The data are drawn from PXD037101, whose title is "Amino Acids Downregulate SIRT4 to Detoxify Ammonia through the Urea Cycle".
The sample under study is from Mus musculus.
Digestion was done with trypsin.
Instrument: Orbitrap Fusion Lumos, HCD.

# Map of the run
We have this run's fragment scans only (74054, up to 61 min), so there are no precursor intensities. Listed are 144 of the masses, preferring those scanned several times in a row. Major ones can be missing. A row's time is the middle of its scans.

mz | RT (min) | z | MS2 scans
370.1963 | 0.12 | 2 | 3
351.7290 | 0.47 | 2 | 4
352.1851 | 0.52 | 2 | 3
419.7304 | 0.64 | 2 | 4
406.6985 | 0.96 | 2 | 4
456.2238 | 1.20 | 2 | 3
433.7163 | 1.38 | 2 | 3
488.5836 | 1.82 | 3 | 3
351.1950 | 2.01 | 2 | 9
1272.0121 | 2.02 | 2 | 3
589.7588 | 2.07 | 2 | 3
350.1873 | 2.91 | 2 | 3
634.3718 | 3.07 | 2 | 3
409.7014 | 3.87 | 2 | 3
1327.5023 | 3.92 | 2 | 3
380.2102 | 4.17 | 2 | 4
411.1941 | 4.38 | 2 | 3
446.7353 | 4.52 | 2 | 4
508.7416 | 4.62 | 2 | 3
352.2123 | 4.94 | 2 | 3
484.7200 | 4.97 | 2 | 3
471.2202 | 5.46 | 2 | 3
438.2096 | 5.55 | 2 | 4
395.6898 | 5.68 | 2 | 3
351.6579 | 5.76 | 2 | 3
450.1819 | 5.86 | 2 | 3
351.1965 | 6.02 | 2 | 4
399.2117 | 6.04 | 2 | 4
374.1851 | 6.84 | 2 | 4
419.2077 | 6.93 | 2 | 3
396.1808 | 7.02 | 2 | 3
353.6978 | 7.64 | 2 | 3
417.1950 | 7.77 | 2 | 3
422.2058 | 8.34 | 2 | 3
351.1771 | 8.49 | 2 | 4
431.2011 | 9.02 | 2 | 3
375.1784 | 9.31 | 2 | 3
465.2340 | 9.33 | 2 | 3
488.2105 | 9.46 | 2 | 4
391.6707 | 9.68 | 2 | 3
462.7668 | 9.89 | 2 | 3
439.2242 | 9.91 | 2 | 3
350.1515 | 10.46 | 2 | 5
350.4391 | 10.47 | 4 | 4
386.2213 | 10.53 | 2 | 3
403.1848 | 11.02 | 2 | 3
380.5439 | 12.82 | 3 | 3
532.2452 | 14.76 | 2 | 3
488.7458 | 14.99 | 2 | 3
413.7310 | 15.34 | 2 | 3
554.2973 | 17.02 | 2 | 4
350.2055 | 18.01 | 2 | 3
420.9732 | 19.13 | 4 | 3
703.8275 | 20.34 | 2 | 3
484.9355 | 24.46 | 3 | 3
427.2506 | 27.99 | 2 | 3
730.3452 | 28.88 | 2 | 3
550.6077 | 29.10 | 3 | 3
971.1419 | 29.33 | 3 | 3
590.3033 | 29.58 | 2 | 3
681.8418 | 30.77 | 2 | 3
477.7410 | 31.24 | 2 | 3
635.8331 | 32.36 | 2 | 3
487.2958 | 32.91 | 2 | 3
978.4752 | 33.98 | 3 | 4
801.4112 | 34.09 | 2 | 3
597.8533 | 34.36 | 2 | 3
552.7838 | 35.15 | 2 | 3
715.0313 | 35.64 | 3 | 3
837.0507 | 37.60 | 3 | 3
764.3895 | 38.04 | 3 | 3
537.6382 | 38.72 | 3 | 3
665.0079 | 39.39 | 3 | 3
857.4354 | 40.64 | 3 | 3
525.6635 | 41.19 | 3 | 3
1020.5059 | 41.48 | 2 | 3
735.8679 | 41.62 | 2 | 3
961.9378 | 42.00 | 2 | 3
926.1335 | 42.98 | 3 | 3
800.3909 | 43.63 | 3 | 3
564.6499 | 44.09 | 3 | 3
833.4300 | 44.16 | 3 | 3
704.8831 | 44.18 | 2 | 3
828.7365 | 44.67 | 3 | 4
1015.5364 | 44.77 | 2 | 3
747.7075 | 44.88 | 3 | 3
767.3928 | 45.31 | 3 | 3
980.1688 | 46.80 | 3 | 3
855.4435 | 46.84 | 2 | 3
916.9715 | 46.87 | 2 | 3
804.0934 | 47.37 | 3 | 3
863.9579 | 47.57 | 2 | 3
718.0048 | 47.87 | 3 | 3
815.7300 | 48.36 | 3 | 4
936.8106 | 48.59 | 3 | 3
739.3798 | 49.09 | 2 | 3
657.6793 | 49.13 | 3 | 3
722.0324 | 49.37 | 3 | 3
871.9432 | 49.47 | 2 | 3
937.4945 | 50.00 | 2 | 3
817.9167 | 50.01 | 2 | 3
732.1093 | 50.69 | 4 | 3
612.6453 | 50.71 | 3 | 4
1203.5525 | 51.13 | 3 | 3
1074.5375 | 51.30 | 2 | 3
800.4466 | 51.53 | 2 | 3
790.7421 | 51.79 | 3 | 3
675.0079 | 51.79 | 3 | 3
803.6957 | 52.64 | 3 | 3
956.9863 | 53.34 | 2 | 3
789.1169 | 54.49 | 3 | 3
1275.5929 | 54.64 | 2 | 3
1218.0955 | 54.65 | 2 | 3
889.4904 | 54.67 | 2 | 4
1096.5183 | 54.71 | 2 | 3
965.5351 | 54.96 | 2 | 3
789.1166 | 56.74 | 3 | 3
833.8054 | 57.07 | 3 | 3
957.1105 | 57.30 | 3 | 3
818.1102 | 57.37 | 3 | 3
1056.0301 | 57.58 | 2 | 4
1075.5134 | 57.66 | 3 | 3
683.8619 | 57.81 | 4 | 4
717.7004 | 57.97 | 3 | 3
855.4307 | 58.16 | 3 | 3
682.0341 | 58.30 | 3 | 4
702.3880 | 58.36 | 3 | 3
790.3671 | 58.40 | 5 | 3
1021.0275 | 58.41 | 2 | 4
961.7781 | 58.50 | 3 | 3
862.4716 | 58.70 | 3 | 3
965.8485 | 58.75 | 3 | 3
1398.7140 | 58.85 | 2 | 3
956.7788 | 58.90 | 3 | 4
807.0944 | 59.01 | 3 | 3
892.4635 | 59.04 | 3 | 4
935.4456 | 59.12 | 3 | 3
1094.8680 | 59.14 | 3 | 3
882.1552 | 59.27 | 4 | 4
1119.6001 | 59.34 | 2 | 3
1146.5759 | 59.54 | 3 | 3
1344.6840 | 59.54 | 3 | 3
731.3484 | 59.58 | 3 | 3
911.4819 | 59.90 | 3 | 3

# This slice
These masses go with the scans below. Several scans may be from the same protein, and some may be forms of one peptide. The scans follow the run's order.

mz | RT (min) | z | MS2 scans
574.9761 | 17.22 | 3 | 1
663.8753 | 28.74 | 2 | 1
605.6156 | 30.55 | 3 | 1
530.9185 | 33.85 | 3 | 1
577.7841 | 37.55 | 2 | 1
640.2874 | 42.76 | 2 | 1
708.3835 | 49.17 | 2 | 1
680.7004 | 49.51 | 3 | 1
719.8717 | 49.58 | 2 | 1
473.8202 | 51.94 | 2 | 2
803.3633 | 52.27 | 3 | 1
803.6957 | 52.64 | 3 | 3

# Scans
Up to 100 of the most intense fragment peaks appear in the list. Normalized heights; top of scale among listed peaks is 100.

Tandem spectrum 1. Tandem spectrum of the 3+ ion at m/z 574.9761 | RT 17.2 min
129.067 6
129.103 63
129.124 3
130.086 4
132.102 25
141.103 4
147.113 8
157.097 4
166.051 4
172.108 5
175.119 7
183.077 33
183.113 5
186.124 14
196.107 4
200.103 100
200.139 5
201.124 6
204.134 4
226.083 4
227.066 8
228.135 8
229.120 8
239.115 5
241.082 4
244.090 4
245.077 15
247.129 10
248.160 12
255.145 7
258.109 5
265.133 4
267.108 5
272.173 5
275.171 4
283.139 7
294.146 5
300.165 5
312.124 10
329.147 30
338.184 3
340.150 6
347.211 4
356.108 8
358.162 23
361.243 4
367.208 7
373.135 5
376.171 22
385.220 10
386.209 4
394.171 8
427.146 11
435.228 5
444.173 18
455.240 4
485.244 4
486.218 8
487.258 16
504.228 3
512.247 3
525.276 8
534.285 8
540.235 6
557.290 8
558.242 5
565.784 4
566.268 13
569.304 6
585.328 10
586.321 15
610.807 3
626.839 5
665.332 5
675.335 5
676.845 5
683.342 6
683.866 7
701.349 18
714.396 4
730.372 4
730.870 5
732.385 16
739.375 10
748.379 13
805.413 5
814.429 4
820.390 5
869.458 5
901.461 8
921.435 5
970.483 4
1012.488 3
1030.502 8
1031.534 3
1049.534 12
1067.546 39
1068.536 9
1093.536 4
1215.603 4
Shortlist:
1. IKEHK[+57.0215]ESLDVTNPR (prob. 35%)
From: Cytochrome P450 2C29 (Cyp2c29, Q64458), if the peptide is right
Ions assigned: y1 (175.119); y2-17 (255.145); y2 (272.173); b5^2 (347.211); y3 (386.209); b7^2 (455.240); y4 (487.258); b9^2 (569.304); y5 (586.321); y11^2 (676.845); y6-18 (683.342); y6 (701.349); y13^2 (805.413); y7 (814.429); y8 (901.461); y9-18 (1012.488); y9 (1030.502); y10 (1215.603)

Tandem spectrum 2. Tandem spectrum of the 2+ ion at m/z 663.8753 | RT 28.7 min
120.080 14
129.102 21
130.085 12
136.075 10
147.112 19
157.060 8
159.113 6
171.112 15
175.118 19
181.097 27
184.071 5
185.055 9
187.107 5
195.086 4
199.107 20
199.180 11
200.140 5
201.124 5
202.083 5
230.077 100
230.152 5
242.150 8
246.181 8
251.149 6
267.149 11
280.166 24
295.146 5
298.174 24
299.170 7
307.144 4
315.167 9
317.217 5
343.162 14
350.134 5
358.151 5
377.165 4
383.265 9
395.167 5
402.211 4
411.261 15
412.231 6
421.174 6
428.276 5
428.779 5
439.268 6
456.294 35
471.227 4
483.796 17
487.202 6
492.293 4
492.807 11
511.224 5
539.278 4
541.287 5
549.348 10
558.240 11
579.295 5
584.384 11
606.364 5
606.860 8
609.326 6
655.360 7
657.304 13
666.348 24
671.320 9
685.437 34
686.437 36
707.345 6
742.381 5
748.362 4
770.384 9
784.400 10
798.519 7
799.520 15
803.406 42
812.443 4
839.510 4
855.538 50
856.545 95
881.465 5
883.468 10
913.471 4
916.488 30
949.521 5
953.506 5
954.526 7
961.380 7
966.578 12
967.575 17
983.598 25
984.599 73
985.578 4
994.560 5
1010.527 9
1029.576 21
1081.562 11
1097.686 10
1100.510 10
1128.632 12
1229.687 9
Shortlist:
1. PTVILHGYEAVK (prob. 99%)
From: Cytochrome P450 2C29 (Cyp2c29, Q64458)
Ions assigned: y1-18 (129.102); y1-17 (130.085); immonium Y (136.075); y1 (147.112); a2 (171.112); b2-18 (181.097); b2 (199.107); y2 (246.181); b3-18 (280.166); b3 (298.174); y3 (317.217); internal GYE (350.134); internal HGY (358.151); a4 (383.265); y7^2 (402.211); b4 (411.261); internal GYEA (421.174); b10^2 (541.287); y5 (609.326); p-17^2 (655.360); y6 (666.348); y7 (803.406); y8 (916.488); b9 (1010.527); y9 (1029.576); b10 (1081.562); y10 (1128.632); y11 (1229.687)

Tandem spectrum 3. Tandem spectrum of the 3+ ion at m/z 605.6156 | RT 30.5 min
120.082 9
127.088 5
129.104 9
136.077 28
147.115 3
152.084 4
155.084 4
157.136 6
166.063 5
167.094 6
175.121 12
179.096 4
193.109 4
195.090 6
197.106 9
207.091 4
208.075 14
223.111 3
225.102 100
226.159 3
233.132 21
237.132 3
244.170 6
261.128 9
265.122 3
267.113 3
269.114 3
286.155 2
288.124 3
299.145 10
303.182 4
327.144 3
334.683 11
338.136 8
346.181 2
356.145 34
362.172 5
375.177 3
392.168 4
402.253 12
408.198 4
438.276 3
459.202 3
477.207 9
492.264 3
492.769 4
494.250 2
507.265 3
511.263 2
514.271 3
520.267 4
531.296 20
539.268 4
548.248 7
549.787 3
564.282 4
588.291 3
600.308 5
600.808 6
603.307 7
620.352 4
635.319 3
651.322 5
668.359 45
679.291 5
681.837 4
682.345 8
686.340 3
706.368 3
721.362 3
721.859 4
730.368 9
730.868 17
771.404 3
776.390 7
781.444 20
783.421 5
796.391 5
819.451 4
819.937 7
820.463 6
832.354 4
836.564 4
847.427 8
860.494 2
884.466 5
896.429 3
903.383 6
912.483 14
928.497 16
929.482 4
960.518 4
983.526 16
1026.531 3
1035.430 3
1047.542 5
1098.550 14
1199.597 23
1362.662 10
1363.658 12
Shortlist:
1. SHMPYTDAMIHEVQR (prob. 99%)
From: Cytochrome P450 2C29 (Cyp2c29, Q64458) (or a close relative)
Ions assigned: immonium Y (136.077); y1 (175.121); a2 (197.106); b2-18 (207.091); b2 (225.102); internal PY-28 (233.132); internal PY (261.128); internal YT (265.122); internal HE (267.113); y2-17 (286.155); internal TDA (288.124); y2 (303.182); y5^2 (334.683); b3-18 (338.136); b3 (356.145); internal MPY (392.168); y3 (402.253); internal PYTD (477.207); y8^2 (492.264); y8^2 M+1 (492.769); y4-17 (514.271); y4 (531.296); y9^2 (549.787); y10^2 (600.308); y10^2 M+1 (600.808); y5-17 (651.322); y5 (668.359); y11^2 (681.837); y12-18^2 (721.362); y12-17^2 (721.859); y12^2 (730.368); y6 (781.444); b7 (832.354); b8 (903.383); y7 (912.483); y8 (983.526); y9 (1098.550); y10 (1199.597); y11 (1362.662); y11 M+1 (1363.658)

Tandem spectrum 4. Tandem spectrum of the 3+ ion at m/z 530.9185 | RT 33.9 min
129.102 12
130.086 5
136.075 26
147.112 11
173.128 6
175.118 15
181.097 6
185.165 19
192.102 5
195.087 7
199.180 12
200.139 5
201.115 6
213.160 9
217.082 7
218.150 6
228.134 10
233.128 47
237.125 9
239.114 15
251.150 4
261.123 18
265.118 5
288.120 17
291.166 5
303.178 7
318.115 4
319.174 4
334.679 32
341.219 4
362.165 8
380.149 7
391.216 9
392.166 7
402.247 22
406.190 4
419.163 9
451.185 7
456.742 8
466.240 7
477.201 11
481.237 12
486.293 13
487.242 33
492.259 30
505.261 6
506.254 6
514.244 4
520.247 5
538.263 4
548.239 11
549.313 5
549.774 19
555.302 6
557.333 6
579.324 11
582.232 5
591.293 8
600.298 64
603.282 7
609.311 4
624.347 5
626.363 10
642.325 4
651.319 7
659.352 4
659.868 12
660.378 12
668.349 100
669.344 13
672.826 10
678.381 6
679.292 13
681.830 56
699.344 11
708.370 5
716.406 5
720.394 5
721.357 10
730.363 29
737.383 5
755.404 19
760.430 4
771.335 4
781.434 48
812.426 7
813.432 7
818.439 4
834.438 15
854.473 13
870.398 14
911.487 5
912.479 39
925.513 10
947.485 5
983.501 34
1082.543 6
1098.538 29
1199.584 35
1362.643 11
Compared with scan 3, this peptide measures about 224.09 Da lighter. Shared peaks include scan 3's y8^2, y9, y9^2, y10, y10^2, y11, y11^2 and y12^2.
Shortlist:
1. MPYTDAMIHEVQR (prob. 99%)
From: Cytochrome P450 2C29 (Cyp2c29, Q64458) (or a close relative)
Ions assigned: immonium Y (136.075); y1 (175.118); internal VQ-28 (200.139); internal TD (217.082); internal VQ (228.134); internal PY-28 (233.128); internal YT-28 (237.125); internal IH (251.150); internal PY (261.123); internal YT (265.118); internal TDA (288.120); y2 (303.178); internal DAM (318.115); y5^2 (334.679); internal YTD (380.149); y6^2 (391.216); b3 (392.166); y3 (402.247); internal TDAM (419.163); internal YTDA (451.185); y7^2 (456.742); internal PYTD (477.201); y12^3 (487.242); y8^2 (492.259); internal PYTDA (548.239); y9^2 (549.774); y10-18^2 (591.293); y10^2 (600.298); y5-17 (651.319); y5 (668.349); y11-18^2 (672.826); y11^2 (681.830); y12-18^2 (721.357); y12^2 (730.363); y6 (781.434); y7 (912.479); y9 (1098.538); y10 (1199.584); y11 (1362.643)

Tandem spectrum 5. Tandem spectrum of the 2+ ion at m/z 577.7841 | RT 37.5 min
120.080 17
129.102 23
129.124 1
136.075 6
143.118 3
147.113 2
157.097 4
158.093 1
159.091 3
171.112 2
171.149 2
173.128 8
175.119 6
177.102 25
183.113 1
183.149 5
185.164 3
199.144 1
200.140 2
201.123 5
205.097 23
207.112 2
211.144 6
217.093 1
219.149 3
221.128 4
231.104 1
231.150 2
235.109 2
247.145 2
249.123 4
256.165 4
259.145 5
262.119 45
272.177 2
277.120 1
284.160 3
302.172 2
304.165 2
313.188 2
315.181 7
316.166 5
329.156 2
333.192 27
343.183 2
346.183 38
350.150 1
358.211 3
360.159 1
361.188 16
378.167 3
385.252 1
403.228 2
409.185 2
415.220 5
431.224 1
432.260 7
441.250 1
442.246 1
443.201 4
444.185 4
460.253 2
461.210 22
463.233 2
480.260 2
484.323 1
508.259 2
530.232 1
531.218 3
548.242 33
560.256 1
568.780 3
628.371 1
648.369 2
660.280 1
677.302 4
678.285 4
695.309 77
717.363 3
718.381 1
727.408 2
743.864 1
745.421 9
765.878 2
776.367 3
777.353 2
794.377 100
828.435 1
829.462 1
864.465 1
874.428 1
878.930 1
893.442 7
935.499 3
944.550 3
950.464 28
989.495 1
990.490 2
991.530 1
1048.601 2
Shortlist:
1. GFGVVFSN[+0.9840]GNR (prob. 99%)
From: Cytochrome P450 2C29 (Cyp2c29, Q64458)
Ions assigned: immonium F (120.080); internal GV-28 (129.102); internal GV (157.097); y1-17 (158.093); internal VV-28 (171.149); y1 (175.119); a2 (177.102); internal VV (199.144); b2 (205.097); internal FS-28 (207.112); internal VF-28 (219.149); internal FS (235.109); internal VF (247.145); internal GVV (256.165); b3 (262.119); internal FGV (304.165); y3-17 (329.156); a4 (333.192); y3 (346.183); b4 (361.188); a5 (432.260); b5-18 (442.246); y4-18 (443.201); y4-17 (444.185); b5 (460.253); y4 (461.210); y5-18 (530.232); y5-17 (531.218); y5 (548.242); p-18^2 (568.780); y6-18 (677.302); y6-17 (678.285); y6 (695.309); y7-18 (776.367); y7-17 (777.353); y7 (794.377); y8 (893.442); y9 (950.464)

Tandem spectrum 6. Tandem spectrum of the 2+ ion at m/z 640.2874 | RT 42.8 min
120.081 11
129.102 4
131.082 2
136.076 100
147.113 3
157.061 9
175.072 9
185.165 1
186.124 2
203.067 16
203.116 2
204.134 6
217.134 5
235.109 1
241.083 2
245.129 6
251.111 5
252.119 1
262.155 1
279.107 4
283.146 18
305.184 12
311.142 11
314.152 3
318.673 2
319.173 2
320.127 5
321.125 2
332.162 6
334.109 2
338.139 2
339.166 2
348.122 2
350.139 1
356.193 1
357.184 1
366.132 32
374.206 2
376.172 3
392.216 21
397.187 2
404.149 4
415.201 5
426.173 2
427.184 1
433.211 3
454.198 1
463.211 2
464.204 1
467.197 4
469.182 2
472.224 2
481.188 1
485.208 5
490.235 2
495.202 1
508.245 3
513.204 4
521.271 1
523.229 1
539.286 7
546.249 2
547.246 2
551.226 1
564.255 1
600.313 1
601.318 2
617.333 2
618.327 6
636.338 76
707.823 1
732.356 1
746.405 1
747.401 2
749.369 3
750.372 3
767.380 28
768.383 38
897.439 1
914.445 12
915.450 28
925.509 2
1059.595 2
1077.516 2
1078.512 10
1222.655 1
Shortlist:
1. SDYFMPFSTGK (prob. 99%)
From: Cytochrome P450 2C29 (Cyp2c29, Q64458) (or a close relative)
Ions assigned: immonium F (120.081); y1-18 (129.102); immonium Y (136.076); y1 (147.113); a2 (175.072); y2-18 (186.124); b2 (203.067); y2 (204.134); internal PF-28 (217.134); internal FS (235.109); internal PF (245.129); internal YF-28 (283.146); y3 (305.184); internal YF (311.142); internal PFS-18 (314.152); y6^2 (318.673); internal PFS (332.162); a3 (338.139); b3-18 (348.122); b3 (366.132); y4-18 (374.206); internal FMP (376.172); y4 (392.216); internal PFST (433.211); a4 (485.208); internal PFSTG (490.235); b4 (513.204); y5-18 (521.271); y5 (539.286); y6-18 (618.327); y6 (636.338); y7-18 (749.369); y7 (767.380); y8 (914.445); y9 (1077.516)

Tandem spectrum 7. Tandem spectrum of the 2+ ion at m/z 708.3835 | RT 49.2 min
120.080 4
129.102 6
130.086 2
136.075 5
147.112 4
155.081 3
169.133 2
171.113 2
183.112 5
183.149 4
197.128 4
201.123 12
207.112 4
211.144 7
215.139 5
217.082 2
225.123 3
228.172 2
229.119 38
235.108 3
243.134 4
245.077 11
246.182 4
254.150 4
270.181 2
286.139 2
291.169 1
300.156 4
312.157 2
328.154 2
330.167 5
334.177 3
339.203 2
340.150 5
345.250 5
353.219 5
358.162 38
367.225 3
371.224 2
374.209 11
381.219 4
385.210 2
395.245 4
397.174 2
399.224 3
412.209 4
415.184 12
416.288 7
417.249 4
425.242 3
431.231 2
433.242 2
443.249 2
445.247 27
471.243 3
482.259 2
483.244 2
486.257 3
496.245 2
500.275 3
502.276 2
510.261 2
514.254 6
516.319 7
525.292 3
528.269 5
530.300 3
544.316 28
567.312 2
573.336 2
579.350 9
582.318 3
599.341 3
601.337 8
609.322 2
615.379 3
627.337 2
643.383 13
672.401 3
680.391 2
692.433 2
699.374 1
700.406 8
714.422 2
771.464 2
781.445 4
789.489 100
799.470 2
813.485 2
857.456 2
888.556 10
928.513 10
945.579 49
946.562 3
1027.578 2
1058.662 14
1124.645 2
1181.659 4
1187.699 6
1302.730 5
Shortlist:
1. AYGPVFTLYLGSK (prob. 90%)
From: Cytochrome P450 2C29 (Cyp2c29, Q64458)
Ions assigned: immonium F (120.080); y1-18 (129.102); y1-17 (130.086); immonium Y (136.075); y1 (147.112); a2 (207.112); b2 (235.108); y3 (291.169); y5 (567.312); y11-18^2 (582.318); y6 (680.391); p-18^2 (699.374); y7 (781.445); y8 (928.513); y9 (1027.578); y10 (1124.645); y11 (1181.659)

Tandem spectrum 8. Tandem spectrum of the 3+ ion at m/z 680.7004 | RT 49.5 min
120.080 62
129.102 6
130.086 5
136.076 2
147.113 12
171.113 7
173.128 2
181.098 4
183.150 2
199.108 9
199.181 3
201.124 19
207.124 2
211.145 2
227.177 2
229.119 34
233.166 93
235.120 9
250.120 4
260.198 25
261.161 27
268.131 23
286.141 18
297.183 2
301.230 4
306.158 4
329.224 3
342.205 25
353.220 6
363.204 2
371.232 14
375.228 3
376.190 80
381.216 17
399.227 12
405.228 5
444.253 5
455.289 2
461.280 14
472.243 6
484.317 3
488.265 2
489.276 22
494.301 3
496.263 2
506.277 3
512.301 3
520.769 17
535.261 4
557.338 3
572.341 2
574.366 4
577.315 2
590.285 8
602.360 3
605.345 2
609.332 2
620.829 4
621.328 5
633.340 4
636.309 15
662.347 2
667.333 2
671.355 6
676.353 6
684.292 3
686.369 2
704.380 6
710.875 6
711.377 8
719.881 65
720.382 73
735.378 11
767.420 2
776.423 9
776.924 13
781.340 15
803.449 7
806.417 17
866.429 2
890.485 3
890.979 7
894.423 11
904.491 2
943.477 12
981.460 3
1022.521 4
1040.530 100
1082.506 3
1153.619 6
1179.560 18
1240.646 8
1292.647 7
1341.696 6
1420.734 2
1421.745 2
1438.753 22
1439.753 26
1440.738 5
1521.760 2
Shortlist:
1. FIDLLPTSLPHAVTC[+57.0215]DIK (prob. 99%)
From: Cytochrome P450 2C29 (Cyp2c29, Q64458)
Ions assigned: immonium F (120.080); y1-17 (130.086); y1 (147.113); internal AV (171.113); internal PT-18 (181.098); internal LP-28 (183.150); internal PT (199.108); internal LL-28 (199.181); internal SL (201.124); internal LP (211.145); internal LL (227.177); internal ID (229.119); a2 (233.166); internal PH (235.120); y2 (260.198); b2 (261.161); y4^2 (268.131); internal PTS (286.141); internal PHA (306.158); internal IDL (342.205); y3 (375.228); b3 (376.190); internal LPTS (399.227); internal PHAV (405.228); internal IDLL (455.289); a4 (461.280); y8^2 (472.243); b4 (489.276); internal PHAVT (506.277); y9^2 (520.769); y4 (535.261); a5 (574.366); y10^2 (577.315); b5 (602.360); y11^2 (620.829); y11^2 M+1 (621.328); internal PTSLPH (633.340); y5 (636.309); y12-18^2 (662.347); y12^2 (671.355); y13-18^2 (710.875); y13-18^2 M+1 (711.377); y13^2 (719.881); y13^2 M+1 (720.382); y6 (735.378); y14-18^2 (767.420); y14^2 (776.423); y14^2 M+1 (776.924); y7 (806.417); y16^2 (890.485); y8 (943.477); y9-18 (1022.521); y9 (1040.530); y10 (1153.619); y11 (1240.646); y12 (1341.696); y13-18 (1420.734); y13-18 M+1 (1421.745); y13 (1438.753); y13 M+1 (1439.753)

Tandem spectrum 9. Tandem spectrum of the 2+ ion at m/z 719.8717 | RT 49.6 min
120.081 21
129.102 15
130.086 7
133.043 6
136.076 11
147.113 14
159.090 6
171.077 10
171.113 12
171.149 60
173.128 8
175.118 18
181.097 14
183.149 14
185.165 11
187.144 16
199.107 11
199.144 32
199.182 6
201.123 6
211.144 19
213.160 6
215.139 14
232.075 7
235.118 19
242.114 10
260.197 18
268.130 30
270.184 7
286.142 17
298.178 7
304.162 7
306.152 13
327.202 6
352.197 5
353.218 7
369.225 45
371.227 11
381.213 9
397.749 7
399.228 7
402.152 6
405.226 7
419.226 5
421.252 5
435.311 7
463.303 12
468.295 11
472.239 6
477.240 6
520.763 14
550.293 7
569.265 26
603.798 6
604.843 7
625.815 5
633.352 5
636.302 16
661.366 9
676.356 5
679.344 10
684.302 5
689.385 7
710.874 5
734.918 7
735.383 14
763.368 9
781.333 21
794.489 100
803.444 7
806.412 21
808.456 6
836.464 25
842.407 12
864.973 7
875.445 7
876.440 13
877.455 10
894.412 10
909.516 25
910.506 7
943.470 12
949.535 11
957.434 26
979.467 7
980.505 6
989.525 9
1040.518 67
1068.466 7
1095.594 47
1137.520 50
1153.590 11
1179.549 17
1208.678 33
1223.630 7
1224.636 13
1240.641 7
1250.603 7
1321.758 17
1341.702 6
Against scan 8, this peptide measures about 601.35 Da lighter. Recurring here: scan 8's y6, y7, y8, y8^2, y9, y9^2, y11 and y12.
Shortlist:
1. PTSLPHAVTC[+57.0215]DIK (prob. 98%)
From: Cytochrome P450 2C29 (Cyp2c29, Q64458)
Ions assigned: y1-18 (129.102); y1-17 (130.086); immonium C(cam) (133.043); y1 (147.113); a2 (171.113); b2-18 (181.097); b2 (199.107); y2 (260.197); b3-18 (268.130); b3 (286.142); internal SLP (298.178); a4 (371.227); b4-18 (381.213); b4 (399.228); internal PHAV (405.226); y8^2 (472.239); y9^2 (520.763); y5 (636.302); p-18^2 (710.874); y6 (735.383); b8 (803.444); y7 (806.412); y8 (943.470); y9 (1040.518); y10 (1153.590); b11 (1179.549); y11-17 (1223.630); y11 (1240.641); y12 (1341.702)

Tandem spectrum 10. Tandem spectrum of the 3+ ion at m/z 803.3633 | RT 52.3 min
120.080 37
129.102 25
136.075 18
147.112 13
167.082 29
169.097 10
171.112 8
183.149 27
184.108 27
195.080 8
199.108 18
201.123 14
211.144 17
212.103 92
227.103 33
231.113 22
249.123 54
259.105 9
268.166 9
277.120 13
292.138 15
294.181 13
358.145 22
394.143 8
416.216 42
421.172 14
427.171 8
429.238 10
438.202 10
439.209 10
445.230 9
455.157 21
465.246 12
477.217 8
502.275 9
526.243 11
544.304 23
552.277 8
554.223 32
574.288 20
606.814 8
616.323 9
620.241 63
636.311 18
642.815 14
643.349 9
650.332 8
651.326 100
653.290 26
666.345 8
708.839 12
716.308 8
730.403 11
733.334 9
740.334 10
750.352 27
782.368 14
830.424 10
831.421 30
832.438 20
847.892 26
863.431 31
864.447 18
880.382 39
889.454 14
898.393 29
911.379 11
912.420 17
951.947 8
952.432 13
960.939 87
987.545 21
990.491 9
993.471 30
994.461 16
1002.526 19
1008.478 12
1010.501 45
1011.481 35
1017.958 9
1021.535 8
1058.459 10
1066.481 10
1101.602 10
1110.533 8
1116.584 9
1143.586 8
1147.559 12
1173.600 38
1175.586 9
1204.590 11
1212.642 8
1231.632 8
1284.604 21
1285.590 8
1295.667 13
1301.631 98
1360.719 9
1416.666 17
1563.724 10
Shortlist:
1. EFPNPEMFDPGHFLNGNGNFK (prob. 99%)
From: Cytochrome P450 2C29 (Cyp2c29, Q64458)
Ions assigned: immonium F (120.080); y1-18 (129.102); y1 (147.112); internal PN-28 (184.108); internal PE-28 (199.108); internal PN (212.103); internal PE (227.103); a2 (249.123); b2-18 (259.105); b2 (277.120); y2 (294.181); internal PEM (358.145); internal MFD (394.143); internal PNPE (438.202); internal PGHF (439.209); y4 (465.246); y10^2 (574.288); internal PEMFD (620.241); y6 (636.311); y12-17^2 (642.815); y12^2 (651.326); y13^2 (708.839); internal PNPEMF (716.308); y7-17 (733.334); y7 (750.352); y14^2 (782.368); y15^2 (847.892); y8 (863.431); y16^2 (912.420); y17-18^2 (951.947); y17-17^2 (952.432); y17^2 (960.939); y9-17 (993.471); y9 (1010.501); y18^2 (1017.958); y19^2 (1066.481); y10 (1147.559); y11 (1204.590); y12-17 (1284.604); y12 (1301.631); y13 (1416.666); y14 (1563.724)

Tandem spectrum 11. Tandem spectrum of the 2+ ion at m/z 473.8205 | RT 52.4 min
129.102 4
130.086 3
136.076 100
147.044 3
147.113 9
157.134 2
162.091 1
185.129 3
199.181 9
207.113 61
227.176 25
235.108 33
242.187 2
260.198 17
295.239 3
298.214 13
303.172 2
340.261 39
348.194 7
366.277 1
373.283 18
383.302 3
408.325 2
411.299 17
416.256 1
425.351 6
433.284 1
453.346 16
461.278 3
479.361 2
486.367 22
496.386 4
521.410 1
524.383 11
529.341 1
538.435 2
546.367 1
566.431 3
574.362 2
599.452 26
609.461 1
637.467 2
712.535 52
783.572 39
Shortlist:
1. YAILLLLK (prob. 50%)
2. YALLLLLK (prob. 50%)
Mass alone cannot separate the I and L versions.
From: Cytochrome P450 2C29 (Cyp2c29, Q64458) (or a close relative)
Ions assigned (top candidate): y1-18 (129.102); y1-17 (130.086); immonium Y (136.076); y1 (147.113); internal AI-28 (157.134); internal AI (185.129); internal IL-28 (199.181); a2 (207.113); internal IL (227.176); b2 (235.108); y2-18 (242.187); y2 (260.198); internal AIL (298.214); internal ILL (340.261); b3 (348.194); y3 (373.283); internal AILL (411.299); a4 (433.284); internal ILLL (453.346); b4 (461.278); y4 (486.367); a5 (546.367); b5 (574.362); y5 (599.452); y6 (712.535); y7 (783.572)

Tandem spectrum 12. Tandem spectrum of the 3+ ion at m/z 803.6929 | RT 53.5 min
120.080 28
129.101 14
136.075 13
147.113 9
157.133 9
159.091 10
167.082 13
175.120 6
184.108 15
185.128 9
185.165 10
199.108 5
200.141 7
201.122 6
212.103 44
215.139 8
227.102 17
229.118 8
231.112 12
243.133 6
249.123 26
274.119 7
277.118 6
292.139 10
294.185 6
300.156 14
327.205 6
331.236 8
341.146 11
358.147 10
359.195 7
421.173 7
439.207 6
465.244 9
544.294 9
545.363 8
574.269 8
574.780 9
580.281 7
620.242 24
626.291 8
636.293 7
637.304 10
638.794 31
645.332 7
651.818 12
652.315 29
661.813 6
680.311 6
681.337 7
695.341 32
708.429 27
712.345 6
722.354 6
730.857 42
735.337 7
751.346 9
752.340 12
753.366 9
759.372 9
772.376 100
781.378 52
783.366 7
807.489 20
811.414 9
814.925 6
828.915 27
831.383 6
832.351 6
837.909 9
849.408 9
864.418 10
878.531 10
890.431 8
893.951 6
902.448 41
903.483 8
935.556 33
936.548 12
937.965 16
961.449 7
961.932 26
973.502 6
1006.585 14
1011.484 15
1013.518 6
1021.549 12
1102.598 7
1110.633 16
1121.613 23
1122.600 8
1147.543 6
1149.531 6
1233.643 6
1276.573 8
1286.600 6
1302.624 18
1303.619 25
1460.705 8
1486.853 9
Compared with scan 10, this peptide measures about 0.99 Da heavier. Recurring here: scan 10's b2, y1, y2 and y4. Moved by the same mass, divided by the ion's charge: scan 10's y6 to 637.304, y7 to 751.346, y8 to 864.418, y9 to 1011.484, y10^2 to 574.780.
Shortlist:
1. EFPNPEMFDPGHFLNGN[+0.9840]GNFK (prob. 85%)
From: Cytochrome P450 2C29 (Cyp2c29, Q64458)
Ions assigned: immonium F (120.080); y1-18 (129.101); y1 (147.113); a2 (249.123); b2 (277.118); y2 (294.185); y4 (465.244); y10^2 (574.780); y5 (580.281); y6 (637.304); y12^2 (651.818); y7 (751.346); y8 (864.418); y17^2 (961.449); y9 (1011.484); y12 (1302.624); y12 M+1 (1303.619)

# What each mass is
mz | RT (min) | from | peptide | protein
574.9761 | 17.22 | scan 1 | IKEHK[+57.0215]ESLDVTNPR (only a guess) | Cyp2c29, if the peptide is right
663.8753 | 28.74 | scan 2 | PTVILHGYEAVK | Cyp2c29
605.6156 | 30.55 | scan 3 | SHMPYTDAMIHEVQR | Cyp2c29 (or a close relative)
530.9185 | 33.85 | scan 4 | MPYTDAMIHEVQR | Cyp2c29 (or a close relative)
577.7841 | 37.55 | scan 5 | GFGVVFSN[+0.9840]GNR | Cyp2c29
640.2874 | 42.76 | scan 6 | SDYFMPFSTGK | Cyp2c29 (or a close relative)
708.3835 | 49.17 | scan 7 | AYGPVFTLYLGSK | Cyp2c29
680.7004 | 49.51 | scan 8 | FIDLLPTSLPHAVTC[+57.0215]DIK | Cyp2c29
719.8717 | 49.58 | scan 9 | PTSLPHAVTC[+57.0215]DIK | Cyp2c29
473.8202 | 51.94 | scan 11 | YAILLLLK (I or L uncertain) | Cyp2c29 (or a close relative)
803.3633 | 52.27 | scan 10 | EFPNPEMFDPGHFLNGNGNFK | Cyp2c29
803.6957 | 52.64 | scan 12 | EFPNPEMFDPGHFLNGN[+0.9840]GNFK | Cyp2c29

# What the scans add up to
- Scans 2, 3, 4, 5, 6, 7, 8, 9, 10, 11 and 12: 10 peptides of Cytochrome P450 2C29 (Cyp2c29, Q64458). These scans cover residues 60-84, 109-119, 308-315, 343-375, 400-420 and 422-432 of its 490 residues. 4 of the peptides could also come from a close relative. Scan 1 may belong here too.